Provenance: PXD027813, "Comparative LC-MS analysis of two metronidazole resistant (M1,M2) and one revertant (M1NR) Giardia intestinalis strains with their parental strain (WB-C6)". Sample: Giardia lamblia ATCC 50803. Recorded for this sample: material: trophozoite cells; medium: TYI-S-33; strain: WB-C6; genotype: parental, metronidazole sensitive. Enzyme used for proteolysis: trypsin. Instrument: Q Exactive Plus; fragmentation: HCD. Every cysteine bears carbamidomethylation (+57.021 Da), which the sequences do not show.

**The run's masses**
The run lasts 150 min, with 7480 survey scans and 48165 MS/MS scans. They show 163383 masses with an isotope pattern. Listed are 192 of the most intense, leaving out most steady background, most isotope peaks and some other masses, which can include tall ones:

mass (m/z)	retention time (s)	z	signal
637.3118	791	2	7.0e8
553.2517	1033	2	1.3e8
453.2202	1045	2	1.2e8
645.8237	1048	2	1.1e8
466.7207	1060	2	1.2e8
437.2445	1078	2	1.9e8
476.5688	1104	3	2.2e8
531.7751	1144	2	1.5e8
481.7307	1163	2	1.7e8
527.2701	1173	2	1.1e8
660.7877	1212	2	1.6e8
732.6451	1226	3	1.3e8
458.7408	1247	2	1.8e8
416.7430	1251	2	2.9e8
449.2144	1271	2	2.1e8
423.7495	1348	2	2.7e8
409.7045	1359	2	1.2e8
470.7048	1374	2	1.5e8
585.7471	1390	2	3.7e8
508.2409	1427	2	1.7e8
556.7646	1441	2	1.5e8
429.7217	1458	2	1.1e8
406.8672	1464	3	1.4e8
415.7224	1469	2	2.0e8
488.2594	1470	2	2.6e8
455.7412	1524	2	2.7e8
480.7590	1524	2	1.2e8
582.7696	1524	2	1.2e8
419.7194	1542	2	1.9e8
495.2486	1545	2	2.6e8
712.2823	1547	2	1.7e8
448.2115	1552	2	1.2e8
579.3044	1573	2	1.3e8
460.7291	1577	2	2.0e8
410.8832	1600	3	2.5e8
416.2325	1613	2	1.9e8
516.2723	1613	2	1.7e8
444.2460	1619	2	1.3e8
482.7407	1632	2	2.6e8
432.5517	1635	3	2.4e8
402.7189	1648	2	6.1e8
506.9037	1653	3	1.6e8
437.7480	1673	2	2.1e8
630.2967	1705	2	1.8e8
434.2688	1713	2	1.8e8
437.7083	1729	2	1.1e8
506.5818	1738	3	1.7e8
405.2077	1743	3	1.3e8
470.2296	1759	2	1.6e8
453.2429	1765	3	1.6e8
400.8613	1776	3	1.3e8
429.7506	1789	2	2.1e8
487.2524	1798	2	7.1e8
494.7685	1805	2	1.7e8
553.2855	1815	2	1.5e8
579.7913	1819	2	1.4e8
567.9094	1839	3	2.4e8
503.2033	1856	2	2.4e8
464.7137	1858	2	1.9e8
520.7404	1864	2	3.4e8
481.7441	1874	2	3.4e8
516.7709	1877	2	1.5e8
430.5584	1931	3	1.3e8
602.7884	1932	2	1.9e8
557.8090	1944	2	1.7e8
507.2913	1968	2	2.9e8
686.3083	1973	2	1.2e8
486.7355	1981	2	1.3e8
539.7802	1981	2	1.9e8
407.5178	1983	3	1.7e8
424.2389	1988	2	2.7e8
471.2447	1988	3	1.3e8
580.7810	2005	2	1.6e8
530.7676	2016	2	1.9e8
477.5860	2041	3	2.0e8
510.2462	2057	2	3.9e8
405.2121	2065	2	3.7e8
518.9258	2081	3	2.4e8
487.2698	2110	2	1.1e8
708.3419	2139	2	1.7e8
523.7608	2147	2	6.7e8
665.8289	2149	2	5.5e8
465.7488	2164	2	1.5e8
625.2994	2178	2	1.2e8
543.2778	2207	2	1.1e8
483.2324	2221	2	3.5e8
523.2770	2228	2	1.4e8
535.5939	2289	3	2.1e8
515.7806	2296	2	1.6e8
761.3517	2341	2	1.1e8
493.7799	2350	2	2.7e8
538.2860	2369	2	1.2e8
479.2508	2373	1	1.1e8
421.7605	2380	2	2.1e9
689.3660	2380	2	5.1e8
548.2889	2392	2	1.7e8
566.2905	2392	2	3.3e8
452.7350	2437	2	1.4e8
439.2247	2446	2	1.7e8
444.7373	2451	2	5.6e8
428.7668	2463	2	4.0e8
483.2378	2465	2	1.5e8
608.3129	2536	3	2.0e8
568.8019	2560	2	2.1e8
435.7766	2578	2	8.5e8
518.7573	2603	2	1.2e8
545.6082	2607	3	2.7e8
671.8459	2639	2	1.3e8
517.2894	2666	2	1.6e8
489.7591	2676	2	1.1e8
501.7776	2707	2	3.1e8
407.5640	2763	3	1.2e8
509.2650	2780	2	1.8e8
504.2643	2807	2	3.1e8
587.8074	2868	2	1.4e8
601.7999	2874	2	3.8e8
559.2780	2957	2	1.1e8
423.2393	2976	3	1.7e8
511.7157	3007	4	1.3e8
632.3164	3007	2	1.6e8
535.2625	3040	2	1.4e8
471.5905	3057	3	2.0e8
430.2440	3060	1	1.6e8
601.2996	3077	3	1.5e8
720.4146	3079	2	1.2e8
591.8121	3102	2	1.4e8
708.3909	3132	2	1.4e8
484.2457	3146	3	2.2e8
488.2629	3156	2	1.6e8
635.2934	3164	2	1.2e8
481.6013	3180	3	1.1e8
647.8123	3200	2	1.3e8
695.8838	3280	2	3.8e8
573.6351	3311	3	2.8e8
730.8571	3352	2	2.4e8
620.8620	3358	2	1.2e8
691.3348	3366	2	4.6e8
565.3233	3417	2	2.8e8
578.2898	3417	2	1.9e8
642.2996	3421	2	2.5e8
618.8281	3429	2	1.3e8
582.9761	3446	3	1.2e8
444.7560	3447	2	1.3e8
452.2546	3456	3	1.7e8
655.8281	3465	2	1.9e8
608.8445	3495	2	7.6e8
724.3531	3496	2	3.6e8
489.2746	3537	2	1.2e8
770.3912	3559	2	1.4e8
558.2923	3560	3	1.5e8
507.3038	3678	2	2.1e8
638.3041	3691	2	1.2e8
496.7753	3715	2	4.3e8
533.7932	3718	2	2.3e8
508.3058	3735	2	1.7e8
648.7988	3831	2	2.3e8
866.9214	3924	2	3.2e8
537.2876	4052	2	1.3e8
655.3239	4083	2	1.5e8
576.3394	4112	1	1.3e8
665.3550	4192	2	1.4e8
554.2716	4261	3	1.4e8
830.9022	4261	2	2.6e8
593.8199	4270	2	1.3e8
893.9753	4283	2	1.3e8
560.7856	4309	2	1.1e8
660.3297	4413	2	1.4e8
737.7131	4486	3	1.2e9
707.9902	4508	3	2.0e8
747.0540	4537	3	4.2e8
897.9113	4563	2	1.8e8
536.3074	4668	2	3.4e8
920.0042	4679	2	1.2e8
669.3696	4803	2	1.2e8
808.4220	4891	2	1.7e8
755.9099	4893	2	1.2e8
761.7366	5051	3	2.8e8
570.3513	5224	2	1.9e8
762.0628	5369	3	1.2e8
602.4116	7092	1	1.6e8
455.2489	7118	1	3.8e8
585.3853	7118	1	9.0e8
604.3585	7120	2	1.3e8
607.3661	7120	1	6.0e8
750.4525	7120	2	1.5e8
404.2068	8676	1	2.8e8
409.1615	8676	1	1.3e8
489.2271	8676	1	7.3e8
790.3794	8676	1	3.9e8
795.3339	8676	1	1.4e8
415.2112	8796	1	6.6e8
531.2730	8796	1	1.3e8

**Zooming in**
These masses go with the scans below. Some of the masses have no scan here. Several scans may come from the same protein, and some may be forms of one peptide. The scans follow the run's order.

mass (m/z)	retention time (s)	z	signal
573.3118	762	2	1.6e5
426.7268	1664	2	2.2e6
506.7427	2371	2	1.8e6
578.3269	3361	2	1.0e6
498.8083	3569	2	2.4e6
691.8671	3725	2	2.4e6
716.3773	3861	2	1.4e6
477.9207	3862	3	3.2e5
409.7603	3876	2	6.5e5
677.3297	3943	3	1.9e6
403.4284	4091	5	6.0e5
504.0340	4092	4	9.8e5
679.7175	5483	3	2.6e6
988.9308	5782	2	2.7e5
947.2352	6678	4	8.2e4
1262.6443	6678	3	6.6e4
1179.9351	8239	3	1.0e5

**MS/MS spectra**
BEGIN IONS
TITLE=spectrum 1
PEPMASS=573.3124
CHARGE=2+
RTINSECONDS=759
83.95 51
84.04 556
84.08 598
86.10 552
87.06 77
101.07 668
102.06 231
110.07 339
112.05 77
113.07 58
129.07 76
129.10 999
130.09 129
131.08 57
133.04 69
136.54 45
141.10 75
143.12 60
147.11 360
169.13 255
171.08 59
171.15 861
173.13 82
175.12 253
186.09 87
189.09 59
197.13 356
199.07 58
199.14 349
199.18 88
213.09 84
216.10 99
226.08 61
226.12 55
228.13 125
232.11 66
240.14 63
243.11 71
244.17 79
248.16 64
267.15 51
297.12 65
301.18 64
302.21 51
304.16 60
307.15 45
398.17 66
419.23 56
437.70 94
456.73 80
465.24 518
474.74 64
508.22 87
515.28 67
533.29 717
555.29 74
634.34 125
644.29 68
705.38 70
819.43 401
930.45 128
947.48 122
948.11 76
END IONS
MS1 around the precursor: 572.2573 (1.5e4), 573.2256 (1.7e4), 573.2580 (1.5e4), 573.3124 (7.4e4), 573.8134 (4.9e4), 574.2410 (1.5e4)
Proposed peptide: VVQNATPSTTK
Confidence: 99%
Ions assigned:
147.11 → y1
248.16 → y2
533.29 → y5
267.15 → y5 2+
634.34 → y6
705.38 → y7
819.43 → y8
947.48 → y9
199.14 → b2
129.10 → y1-H2O
130.09 → y1-NH3
515.28 → y5-H2O
930.45 → y9-NH3
465.24 → y9-H2O 2+
171.15 → a2
84.04 → Imm-Q-NH3
84.08 → Imm-K-NH3
87.06 → Imm-N
101.07 → Imm-Q

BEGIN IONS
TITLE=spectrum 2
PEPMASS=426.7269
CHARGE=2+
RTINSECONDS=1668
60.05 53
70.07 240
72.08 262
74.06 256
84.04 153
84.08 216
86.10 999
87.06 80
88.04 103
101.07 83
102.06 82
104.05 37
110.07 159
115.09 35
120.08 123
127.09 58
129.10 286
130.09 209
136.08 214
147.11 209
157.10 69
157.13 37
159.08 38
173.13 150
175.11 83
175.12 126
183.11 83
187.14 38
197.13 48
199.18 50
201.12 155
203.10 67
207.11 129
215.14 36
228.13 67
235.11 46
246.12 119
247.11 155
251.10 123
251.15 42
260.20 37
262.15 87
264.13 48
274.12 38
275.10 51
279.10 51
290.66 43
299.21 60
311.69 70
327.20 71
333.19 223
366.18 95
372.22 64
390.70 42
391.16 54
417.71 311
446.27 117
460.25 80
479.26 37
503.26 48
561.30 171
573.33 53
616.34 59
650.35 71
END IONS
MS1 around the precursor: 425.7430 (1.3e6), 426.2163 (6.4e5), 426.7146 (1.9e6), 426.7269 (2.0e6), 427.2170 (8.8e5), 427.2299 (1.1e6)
Proposed peptide: TTNEFIK
Confidence: 80%
Ions assigned:
147.11 → y1
260.20 → y2
650.35 → y5
203.10 → b2
129.10 → y1-H2O
130.09 → y1-NH3
74.06 → a1
175.11 → a2
391.16 → int NEF
84.04 → Imm-E-H2O
84.08 → Imm-K-NH3
86.10 → Imm-L/I
87.06 → Imm-N
102.06 → Imm-E
120.08 → Imm-F

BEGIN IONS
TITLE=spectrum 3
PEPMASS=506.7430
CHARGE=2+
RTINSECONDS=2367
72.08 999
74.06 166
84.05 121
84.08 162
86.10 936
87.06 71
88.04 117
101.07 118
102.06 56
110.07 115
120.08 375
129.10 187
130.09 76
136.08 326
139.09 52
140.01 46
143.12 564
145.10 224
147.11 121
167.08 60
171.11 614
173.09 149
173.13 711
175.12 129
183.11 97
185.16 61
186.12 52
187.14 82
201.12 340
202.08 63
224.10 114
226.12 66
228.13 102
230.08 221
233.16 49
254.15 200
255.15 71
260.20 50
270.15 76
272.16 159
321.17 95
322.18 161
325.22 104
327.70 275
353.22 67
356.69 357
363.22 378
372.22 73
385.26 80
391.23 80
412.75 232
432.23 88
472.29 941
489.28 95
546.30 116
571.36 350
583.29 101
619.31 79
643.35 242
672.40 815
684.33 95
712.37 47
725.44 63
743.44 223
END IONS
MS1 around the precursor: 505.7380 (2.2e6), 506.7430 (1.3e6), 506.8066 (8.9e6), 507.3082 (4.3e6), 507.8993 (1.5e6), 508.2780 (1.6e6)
Proposed peptide: DNVTYCLK
Confidence: 99%
Ions assigned:
147.11 → y1
260.20 → y2
583.29 → y4
684.33 → y5
230.08 → b2
129.10 → y1-H2O
130.09 → y1-NH3
88.04 → a1
202.08 → a2
72.08 → Imm-V
74.06 → Imm-T
84.08 → Imm-K-NH3
86.10 → Imm-L/I
87.06 → Imm-N
136.08 → Imm-Y

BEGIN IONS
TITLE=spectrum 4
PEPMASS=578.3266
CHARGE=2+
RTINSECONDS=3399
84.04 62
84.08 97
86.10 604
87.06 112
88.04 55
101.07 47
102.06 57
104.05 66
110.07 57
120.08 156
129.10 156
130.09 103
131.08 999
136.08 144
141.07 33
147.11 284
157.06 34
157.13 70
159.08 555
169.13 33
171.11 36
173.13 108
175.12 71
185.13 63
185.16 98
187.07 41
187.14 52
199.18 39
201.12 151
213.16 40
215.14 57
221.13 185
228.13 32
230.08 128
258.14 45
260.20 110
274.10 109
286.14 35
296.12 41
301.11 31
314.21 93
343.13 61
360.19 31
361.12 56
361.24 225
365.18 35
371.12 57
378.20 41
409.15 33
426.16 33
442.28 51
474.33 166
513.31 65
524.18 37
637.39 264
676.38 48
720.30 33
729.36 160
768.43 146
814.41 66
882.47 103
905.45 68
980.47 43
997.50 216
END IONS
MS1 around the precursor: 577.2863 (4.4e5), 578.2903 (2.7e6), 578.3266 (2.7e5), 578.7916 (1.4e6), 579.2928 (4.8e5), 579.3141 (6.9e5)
Proposed peptide: TVLIPPEVCK
Confidence: 45%
Ions assigned:
147.11 → y1
729.36 → y6
365.18 → y6 2+
201.12 → b2
314.21 → b3
129.10 → y1-H2O
130.09 → y1-NH3
173.13 → a2
84.04 → Imm-E-H2O
84.08 → Imm-K-NH3
86.10 → Imm-L/I
102.06 → Imm-E
Probable co-eluting peptide: SADNMYLTIK, 2+, precursor 578.29. Ions: b2 159.08, y2 260.20, b3 274.10, y3 361.24, y4 474.33, y5 637.39, y6 768.43, y7 882.47, y8 997.50

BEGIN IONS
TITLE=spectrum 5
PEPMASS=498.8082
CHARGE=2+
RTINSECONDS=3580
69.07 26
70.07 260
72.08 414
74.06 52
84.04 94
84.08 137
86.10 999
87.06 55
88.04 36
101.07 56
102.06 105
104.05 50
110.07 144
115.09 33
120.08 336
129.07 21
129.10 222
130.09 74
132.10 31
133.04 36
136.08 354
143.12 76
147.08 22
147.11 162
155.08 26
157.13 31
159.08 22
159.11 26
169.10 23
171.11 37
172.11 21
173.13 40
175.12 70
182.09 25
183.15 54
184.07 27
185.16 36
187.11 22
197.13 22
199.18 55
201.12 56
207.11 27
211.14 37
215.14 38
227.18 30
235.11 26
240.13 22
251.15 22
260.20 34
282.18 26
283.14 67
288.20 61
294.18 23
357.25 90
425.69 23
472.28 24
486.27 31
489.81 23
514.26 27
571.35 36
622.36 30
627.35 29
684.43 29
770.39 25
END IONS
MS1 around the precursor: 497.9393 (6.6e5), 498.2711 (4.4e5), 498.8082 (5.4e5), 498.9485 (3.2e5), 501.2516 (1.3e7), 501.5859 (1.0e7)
Proposed peptide: QALIVDPIK
Confidence: 99%
Ions assigned:
147.11 → y1
260.20 → y2
357.25 → y3
472.28 → y4
571.35 → y5
684.43 → y6
129.10 → y1-H2O
130.09 → y1-NH3
182.09 → b2-H2O
622.36 → b6-H2O
101.07 → a1
172.11 → a2
183.15 → int PI-CO
199.18 → int LI-CO
211.14 → int PI
227.18 → int LI
70.07 → Imm-P
72.08 → Imm-V
84.04 → Imm-Q-NH3
84.08 → Imm-K-NH3
86.10 → Imm-L/I
88.04 → Imm-D

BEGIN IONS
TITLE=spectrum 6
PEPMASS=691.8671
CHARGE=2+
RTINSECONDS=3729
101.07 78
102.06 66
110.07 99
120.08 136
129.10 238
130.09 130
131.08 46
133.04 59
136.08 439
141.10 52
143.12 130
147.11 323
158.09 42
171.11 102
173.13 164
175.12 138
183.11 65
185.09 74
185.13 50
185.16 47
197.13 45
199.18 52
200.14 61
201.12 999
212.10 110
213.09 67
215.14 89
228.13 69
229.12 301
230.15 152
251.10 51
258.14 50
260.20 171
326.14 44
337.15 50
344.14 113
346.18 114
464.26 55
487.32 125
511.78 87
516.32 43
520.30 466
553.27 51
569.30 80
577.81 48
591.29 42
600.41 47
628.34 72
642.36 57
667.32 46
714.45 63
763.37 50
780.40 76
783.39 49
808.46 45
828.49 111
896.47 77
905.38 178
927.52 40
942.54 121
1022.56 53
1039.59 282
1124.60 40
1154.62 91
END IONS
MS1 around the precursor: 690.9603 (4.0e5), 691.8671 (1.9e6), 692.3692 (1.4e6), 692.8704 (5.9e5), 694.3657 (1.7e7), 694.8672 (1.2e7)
Proposed peptide: DIDPNNNINIIK
Confidence: 99%
Ions assigned:
147.11 → y1
260.20 → y2
487.32 → y4
600.41 → y5
714.45 → y6
828.49 → y7
942.54 → y8
1039.59 → y9
520.30 → y9 2+
1154.62 → y10
577.81 → y10 2+
229.12 → b2
344.14 → b3
129.10 → y1-H2O
130.09 → y1-NH3
1022.56 → y9-NH3
511.78 → y9-NH3 2+
569.30 → y10-NH3 2+
201.12 → a2
185.09 → int DP-CO
200.14 → int NI-CO
212.10 → int PN
213.09 → int DP
228.13 → int NI
553.27 → int PNNNI
667.32 → int PNNNIN

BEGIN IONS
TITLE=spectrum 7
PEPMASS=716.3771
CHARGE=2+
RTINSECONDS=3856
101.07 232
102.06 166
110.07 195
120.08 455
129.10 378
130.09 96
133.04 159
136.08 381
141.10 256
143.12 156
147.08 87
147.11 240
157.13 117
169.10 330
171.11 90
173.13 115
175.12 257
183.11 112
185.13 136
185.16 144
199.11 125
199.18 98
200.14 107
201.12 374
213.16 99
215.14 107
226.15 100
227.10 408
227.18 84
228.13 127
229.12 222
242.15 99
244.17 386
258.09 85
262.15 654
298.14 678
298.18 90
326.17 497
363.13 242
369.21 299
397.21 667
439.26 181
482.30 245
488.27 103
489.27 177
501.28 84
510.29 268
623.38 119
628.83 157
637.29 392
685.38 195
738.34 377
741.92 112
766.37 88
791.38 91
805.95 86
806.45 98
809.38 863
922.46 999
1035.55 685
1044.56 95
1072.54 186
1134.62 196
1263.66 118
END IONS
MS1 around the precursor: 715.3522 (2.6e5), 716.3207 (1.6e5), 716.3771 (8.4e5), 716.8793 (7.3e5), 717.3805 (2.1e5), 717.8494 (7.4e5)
Proposed peptide: APEVILATPYDSR
Confidence: 99%
Ions assigned:
175.12 → y1
262.15 → y2
637.29 → y5
738.34 → y6
809.38 → y7
922.46 → y8
1035.55 → y9
1134.62 → y10
1263.66 → y11
169.10 → b2
298.14 → b3
397.21 → b4
510.29 → b5
623.38 → b6
141.10 → a2
369.21 → a4
482.30 → a5
157.13 → int LA-CO
171.11 → int TP-CO
185.13 → int LA
185.16 → int VI-CO
199.11 → int TP
199.18 → int IL-CO
201.12 → int EV-CO
213.16 → int VI
227.10 → int PE
227.18 → int IL
229.12 → int EV
326.17 → int PEV
439.26 → int PEVI
102.06 → Imm-E
136.08 → Imm-Y

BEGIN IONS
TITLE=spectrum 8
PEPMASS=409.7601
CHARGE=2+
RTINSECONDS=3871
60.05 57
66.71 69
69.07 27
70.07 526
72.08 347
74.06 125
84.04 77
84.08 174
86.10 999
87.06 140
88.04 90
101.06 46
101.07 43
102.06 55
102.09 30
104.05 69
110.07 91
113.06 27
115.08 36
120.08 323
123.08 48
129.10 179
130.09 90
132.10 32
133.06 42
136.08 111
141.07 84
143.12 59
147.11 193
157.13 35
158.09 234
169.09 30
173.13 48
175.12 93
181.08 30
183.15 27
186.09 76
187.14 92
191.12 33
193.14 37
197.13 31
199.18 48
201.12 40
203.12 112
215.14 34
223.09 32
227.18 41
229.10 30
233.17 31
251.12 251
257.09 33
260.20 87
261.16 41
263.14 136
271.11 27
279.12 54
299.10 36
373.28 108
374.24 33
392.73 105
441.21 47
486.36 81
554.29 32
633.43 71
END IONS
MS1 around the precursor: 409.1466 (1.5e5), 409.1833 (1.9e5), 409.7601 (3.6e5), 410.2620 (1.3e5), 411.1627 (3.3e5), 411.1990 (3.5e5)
Proposed peptide: NAFILLK
Confidence: 80%
Ions assigned:
147.11 → y1
260.20 → y2
373.28 → y3
486.36 → y4
633.43 → y5
186.09 → b2
129.10 → y1-H2O
130.09 → y1-NH3
87.06 → a1
158.09 → a2
374.24 → int FIL
84.08 → Imm-K-NH3
86.10 → Imm-L/I
120.08 → Imm-F

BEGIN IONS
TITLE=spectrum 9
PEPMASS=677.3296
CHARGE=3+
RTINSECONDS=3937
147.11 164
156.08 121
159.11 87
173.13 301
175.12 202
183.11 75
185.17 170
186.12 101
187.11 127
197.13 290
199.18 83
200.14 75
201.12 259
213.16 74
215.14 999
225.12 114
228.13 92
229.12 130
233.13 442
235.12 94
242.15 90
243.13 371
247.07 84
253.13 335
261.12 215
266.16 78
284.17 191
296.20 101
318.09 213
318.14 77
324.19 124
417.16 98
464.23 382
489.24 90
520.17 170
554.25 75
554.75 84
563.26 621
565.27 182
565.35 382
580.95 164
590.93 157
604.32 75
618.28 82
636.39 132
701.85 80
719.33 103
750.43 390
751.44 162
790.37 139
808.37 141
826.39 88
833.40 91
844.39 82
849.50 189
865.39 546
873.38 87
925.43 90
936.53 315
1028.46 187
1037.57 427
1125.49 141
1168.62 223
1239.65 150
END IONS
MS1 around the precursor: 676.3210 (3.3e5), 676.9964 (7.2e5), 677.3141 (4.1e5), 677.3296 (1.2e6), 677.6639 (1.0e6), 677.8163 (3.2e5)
Proposed peptide: EIVSDDMAMTSVNAPALHK as its M+1 isotope
Confidence: 99%
Ions assigned:
147.11 → y1
284.17 → y2
565.35 → y5
750.43 → y7
849.50 → y8
936.53 → y9
1037.57 → y10
1168.62 → y11
1239.65 → y12
844.39 → y16 2+
243.13 → b2
266.16 → y2-H2O
225.12 → b2-H2O
324.19 → b3-H2O
215.14 → a2
417.16 → int VSDD

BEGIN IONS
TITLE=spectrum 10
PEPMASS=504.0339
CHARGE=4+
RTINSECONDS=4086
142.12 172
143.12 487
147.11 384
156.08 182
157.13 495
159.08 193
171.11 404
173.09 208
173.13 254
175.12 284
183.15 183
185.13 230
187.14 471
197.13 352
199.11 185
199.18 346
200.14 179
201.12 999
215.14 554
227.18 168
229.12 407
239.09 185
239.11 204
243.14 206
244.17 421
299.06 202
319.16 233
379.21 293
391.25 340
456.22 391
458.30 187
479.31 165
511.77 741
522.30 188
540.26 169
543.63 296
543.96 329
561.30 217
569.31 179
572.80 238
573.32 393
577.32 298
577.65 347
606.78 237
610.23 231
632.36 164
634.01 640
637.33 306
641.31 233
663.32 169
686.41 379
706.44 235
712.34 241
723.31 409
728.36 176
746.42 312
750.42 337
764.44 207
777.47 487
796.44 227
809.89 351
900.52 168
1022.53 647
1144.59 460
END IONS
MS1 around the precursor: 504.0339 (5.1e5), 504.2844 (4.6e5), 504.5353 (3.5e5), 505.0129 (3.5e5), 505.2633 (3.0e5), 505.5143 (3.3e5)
Proposed peptide: LGITHLDLKPENLLHGDK
Confidence: 99%
Ions assigned:
147.11 → y1
319.16 → y3
456.22 → y4
569.31 → y5
796.44 → y7
1022.53 → y9
511.77 → y9 2+
632.36 → y11 2+
746.42 → y13 2+
543.63 → y14 3+
577.32 → y15 3+
634.01 → y17 3+
171.11 → b2
522.30 → b5
750.42 → b7
143.12 → a2
543.96 → y14 3+ isotope

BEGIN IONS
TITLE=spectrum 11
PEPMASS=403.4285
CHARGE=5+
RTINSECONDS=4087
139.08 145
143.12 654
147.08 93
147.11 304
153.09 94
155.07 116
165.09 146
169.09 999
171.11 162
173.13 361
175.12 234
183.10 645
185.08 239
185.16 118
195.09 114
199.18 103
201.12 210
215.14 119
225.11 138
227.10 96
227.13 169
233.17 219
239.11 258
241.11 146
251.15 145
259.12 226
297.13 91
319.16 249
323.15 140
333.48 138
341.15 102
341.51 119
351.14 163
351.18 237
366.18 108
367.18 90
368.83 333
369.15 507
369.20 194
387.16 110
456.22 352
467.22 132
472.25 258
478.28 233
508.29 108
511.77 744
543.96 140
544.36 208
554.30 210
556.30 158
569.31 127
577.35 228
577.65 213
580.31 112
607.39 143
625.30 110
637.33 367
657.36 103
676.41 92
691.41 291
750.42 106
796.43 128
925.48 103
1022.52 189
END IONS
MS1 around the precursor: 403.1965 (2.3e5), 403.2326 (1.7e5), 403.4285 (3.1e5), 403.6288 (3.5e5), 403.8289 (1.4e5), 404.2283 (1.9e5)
The same neutral mass as scan 10, in a different charge state and at about the same time. Recurring here: that scan's b7, y1, y3, y4, y5, y7, y9 and y9 2+.
Proposed peptide: LGITHLDLKPENLLHGDK
Confidence: 98%
Ions assigned:
147.11 → y1
319.16 → y3
456.22 → y4
569.31 → y5
796.43 → y7
925.48 → y8
1022.52 → y9
511.77 → y9 2+
341.51 → y9 3+
171.11 → b2
750.42 → b7
143.12 → a2
366.18 → int HLD
467.22 → int THLD
478.28 → int NLLH

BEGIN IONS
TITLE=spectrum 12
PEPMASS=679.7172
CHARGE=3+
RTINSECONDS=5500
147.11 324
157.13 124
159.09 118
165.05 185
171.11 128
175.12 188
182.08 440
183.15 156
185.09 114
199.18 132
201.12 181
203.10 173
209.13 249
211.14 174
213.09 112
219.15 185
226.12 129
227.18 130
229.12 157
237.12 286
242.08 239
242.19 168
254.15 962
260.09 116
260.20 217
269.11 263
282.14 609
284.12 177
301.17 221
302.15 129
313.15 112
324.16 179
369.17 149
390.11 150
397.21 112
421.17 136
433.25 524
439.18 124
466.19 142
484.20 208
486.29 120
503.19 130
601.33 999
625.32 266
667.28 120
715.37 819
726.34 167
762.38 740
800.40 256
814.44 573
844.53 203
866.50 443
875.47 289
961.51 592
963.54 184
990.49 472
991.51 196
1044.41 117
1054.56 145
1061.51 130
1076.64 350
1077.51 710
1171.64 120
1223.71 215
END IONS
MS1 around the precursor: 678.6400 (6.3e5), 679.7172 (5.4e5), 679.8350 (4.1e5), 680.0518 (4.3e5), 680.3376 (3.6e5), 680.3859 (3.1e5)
Proposed peptide: LKPDAILDPLFVNPTVER
Confidence: 90%
Ions assigned:
175.12 → y1
601.33 → y5
301.17 → y5 2+
715.37 → y6
814.44 → y7
961.51 → y8
1171.64 → y10
242.19 → b2
866.50 → b8
963.54 → b9
1076.64 → b10
1223.71 → b11
254.15 → b5-H2O 2+
284.12 → int PDA
313.15 → int NPT
397.21 → int PDAI
625.32 → int PDAILD

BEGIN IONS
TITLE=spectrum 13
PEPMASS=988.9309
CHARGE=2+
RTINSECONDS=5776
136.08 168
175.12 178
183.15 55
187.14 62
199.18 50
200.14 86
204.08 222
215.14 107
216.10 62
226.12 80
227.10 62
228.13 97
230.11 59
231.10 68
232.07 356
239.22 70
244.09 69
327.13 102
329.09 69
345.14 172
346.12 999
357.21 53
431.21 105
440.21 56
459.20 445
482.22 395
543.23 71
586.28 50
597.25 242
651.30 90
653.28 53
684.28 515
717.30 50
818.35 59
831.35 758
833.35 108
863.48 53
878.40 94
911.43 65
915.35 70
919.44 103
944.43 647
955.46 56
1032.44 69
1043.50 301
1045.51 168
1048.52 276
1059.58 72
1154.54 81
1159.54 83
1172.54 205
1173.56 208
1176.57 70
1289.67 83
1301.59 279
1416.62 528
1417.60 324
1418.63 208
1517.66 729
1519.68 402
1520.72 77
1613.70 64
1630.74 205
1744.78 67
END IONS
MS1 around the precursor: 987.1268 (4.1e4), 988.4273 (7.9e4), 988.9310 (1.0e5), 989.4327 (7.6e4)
Proposed peptide: CANLTDEEVLFSDFCR as its M+1 isotope
Confidence: 99%
Ions assigned:
175.12 → y1
482.22 → y3
597.25 → y4
684.28 → y5
831.35 → y6
944.43 → y7
1043.50 → y8
1172.54 → y9
1301.59 → y10
651.30 → y10 2+
1416.62 → y11
1517.66 → y12
1630.74 → y13
1744.78 → y14
232.07 → b2
346.12 → b3
459.20 → b4
1032.44 → b9
1154.54 → y9-H2O
1613.70 → y13-NH3
329.09 → b3-NH3
543.23 → b5-NH3
915.35 → b8-H2O
204.08 → a2
431.21 → a4
187.14 → int LT-CO
200.14 → int NL-CO
215.14 → int LT
228.13 → int NL

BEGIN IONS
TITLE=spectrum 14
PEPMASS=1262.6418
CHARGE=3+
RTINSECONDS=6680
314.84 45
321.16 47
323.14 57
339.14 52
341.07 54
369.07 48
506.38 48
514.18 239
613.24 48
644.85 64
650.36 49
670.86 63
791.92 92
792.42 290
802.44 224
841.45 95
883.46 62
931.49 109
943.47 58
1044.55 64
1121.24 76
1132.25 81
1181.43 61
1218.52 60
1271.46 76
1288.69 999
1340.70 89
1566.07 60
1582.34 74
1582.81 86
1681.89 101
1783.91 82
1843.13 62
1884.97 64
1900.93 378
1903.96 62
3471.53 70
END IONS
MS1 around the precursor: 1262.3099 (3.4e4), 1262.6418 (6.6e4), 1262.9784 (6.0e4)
Proposed peptide: LPIYYNPLHTGAIEVTTPDDADVPFIEGETILNR as its M+2 isotope
Confidence: 90%
Ions assigned:
802.44 → y7
931.49 → y8
1044.55 → y9
1288.69 → y11
644.85 → y11 2+
1900.93 → y17
650.36 → b5
1340.70 → b12
670.86 → b12 2+
1582.81 → b14
791.92 → b14 2+
1681.89 → b15
841.45 → b15 2+
883.46 → b16-NH3 2+
514.18 → int PDDAD
613.24 → int PDDADV
792.42 → b14 2+ isotope

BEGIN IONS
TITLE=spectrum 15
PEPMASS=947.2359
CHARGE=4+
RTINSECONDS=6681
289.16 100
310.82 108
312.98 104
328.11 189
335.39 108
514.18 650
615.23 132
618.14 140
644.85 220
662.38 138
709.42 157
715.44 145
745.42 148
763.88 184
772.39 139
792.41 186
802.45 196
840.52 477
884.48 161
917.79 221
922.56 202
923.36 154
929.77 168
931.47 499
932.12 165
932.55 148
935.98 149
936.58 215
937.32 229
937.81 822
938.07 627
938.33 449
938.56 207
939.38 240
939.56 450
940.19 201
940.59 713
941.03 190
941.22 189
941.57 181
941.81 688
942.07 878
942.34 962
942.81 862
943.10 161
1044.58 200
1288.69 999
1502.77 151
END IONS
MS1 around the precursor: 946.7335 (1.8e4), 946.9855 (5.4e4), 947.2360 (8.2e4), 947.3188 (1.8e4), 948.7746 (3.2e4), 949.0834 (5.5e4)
Proposed peptide: LPIYYNPLHTGAIEVTTPDDADVPFIEGETILNR as its M+2 isotope
Confidence: 60%
Ions assigned:
289.16 → y2
745.42 → y6
802.45 → y7
931.47 → y8
1044.58 → y9
1288.69 → y11
644.85 → y11 2+
1502.77 → y13

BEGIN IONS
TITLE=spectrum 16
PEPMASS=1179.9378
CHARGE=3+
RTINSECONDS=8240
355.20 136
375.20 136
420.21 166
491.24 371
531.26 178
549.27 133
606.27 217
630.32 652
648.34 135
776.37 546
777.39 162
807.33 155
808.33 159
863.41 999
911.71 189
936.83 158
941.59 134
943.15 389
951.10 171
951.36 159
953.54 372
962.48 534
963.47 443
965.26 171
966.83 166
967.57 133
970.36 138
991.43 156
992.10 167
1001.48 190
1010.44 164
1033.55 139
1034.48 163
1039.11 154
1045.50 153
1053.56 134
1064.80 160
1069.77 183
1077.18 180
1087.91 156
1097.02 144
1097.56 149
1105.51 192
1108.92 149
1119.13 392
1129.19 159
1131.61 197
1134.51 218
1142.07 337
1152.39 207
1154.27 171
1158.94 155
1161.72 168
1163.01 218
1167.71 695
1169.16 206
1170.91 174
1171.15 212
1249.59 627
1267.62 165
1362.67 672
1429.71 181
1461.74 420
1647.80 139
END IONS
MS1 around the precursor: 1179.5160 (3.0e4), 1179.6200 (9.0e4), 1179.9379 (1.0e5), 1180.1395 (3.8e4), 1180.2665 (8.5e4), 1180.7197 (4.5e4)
Proposed peptide: VFQSSVPLLPVTAYCDINAVIDTAVSGLDASDAK as its M+1 isotope
Confidence: 80%
Runners-up: VFQSSVPLLPVTAYCDIN(deam)AVIDTAVSGLDASDAK (10%)
Deamidation and a 13C precursor both add about 1 Da.
Ions assigned, taking the likeliest candidate:
420.21 → y4
491.24 → y5
606.27 → y6
776.37 → y8
863.41 → y9
962.48 → y10
1249.59 → y13
1362.67 → y14
1461.74 → y15
1097.56 → y32 3+
375.20 → b3
549.27 → b5
648.34 → b6
531.26 → b5-H2O
630.32 → b6-H2O
953.54 → b9-H2O

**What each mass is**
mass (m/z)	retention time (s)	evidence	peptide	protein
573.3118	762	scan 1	VVQNATPSTTK	Kinase, CMGC DYRK (A8BU04)
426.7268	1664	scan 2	TTNEFIK (uncertain)	Kinase, CMGC DYRK (A8BU04), if the peptide is right
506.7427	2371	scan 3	DNVTYCLK	Kinase, CMGC DYRK (A8BU04)
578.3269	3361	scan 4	TVLIPPEVCK (only a guess)	D123 family protein (A8BR17), if the peptide is right
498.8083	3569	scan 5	QALIVDPIK	Kinase, CMGC DYRK (A8BU04)
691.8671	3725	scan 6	DIDPNNNINIIK	Kinase, CMGC DYRK (A8BU04)
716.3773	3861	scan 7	APEVILATPYDSR	Kinase, CMGC DYRK (A8BU04)
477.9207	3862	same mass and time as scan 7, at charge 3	APEVILATPYDSR	Kinase, CMGC DYRK (A8BU04)
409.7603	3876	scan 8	NAFILLK (uncertain)	D123 family protein (A8BR17), if the peptide is right
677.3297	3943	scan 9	EIVSDDMAMTSVNAPALHK as its M+1 isotope	D123 family protein (A8BR17)
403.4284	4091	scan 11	LGITHLDLKPENLLHGDK	Kinase, CMGC DYRK (A8BU04)
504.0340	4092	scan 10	LGITHLDLKPENLLHGDK	Kinase, CMGC DYRK (A8BU04)
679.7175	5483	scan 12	LKPDAILDPLFVNPTVER	D123 family protein (A8BR17)
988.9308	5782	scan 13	CANLTDEEVLFSDFCR as its M+1 isotope	Kinase, CMGC DYRK (A8BU04)
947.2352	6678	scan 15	LPIYYNPLHTGAIEVTTPDDADVPFIEGETILNR as its M+2 isotope (uncertain)	Kinase, CMGC DYRK (A8BU04), if the peptide is right
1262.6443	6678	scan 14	LPIYYNPLHTGAIEVTTPDDADVPFIEGETILNR as its M+2 isotope	Kinase, CMGC DYRK (A8BU04)
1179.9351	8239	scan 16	VFQSSVPLLPVTAYCDINAVIDTAVSGLDASDAK as its M+1 isotope (uncertain)	Kinase, CMGC DYRK (A8BU04)

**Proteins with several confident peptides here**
- Scans 1, 3, 5, 6, 7, 10, 11, 13, 14 and 16: 9 peptides of Kinase, CMGC DYRK (GL50803_0017558, A8BU04). These scans cover residues 500-510, 812-845, 877-910, 933-940, 964-975, 1035-1052, 1089-1101 and 1190-1214 of its 1234 residues. Scans 2 and 15 may belong here too.
- Scans 9 and 12: 2 peptides of D123 family protein (GL50803_007593, A8BR17). These scans cover residues 38-56 and 236-253 of its 303 residues. Scans 4 and 8 may belong here too.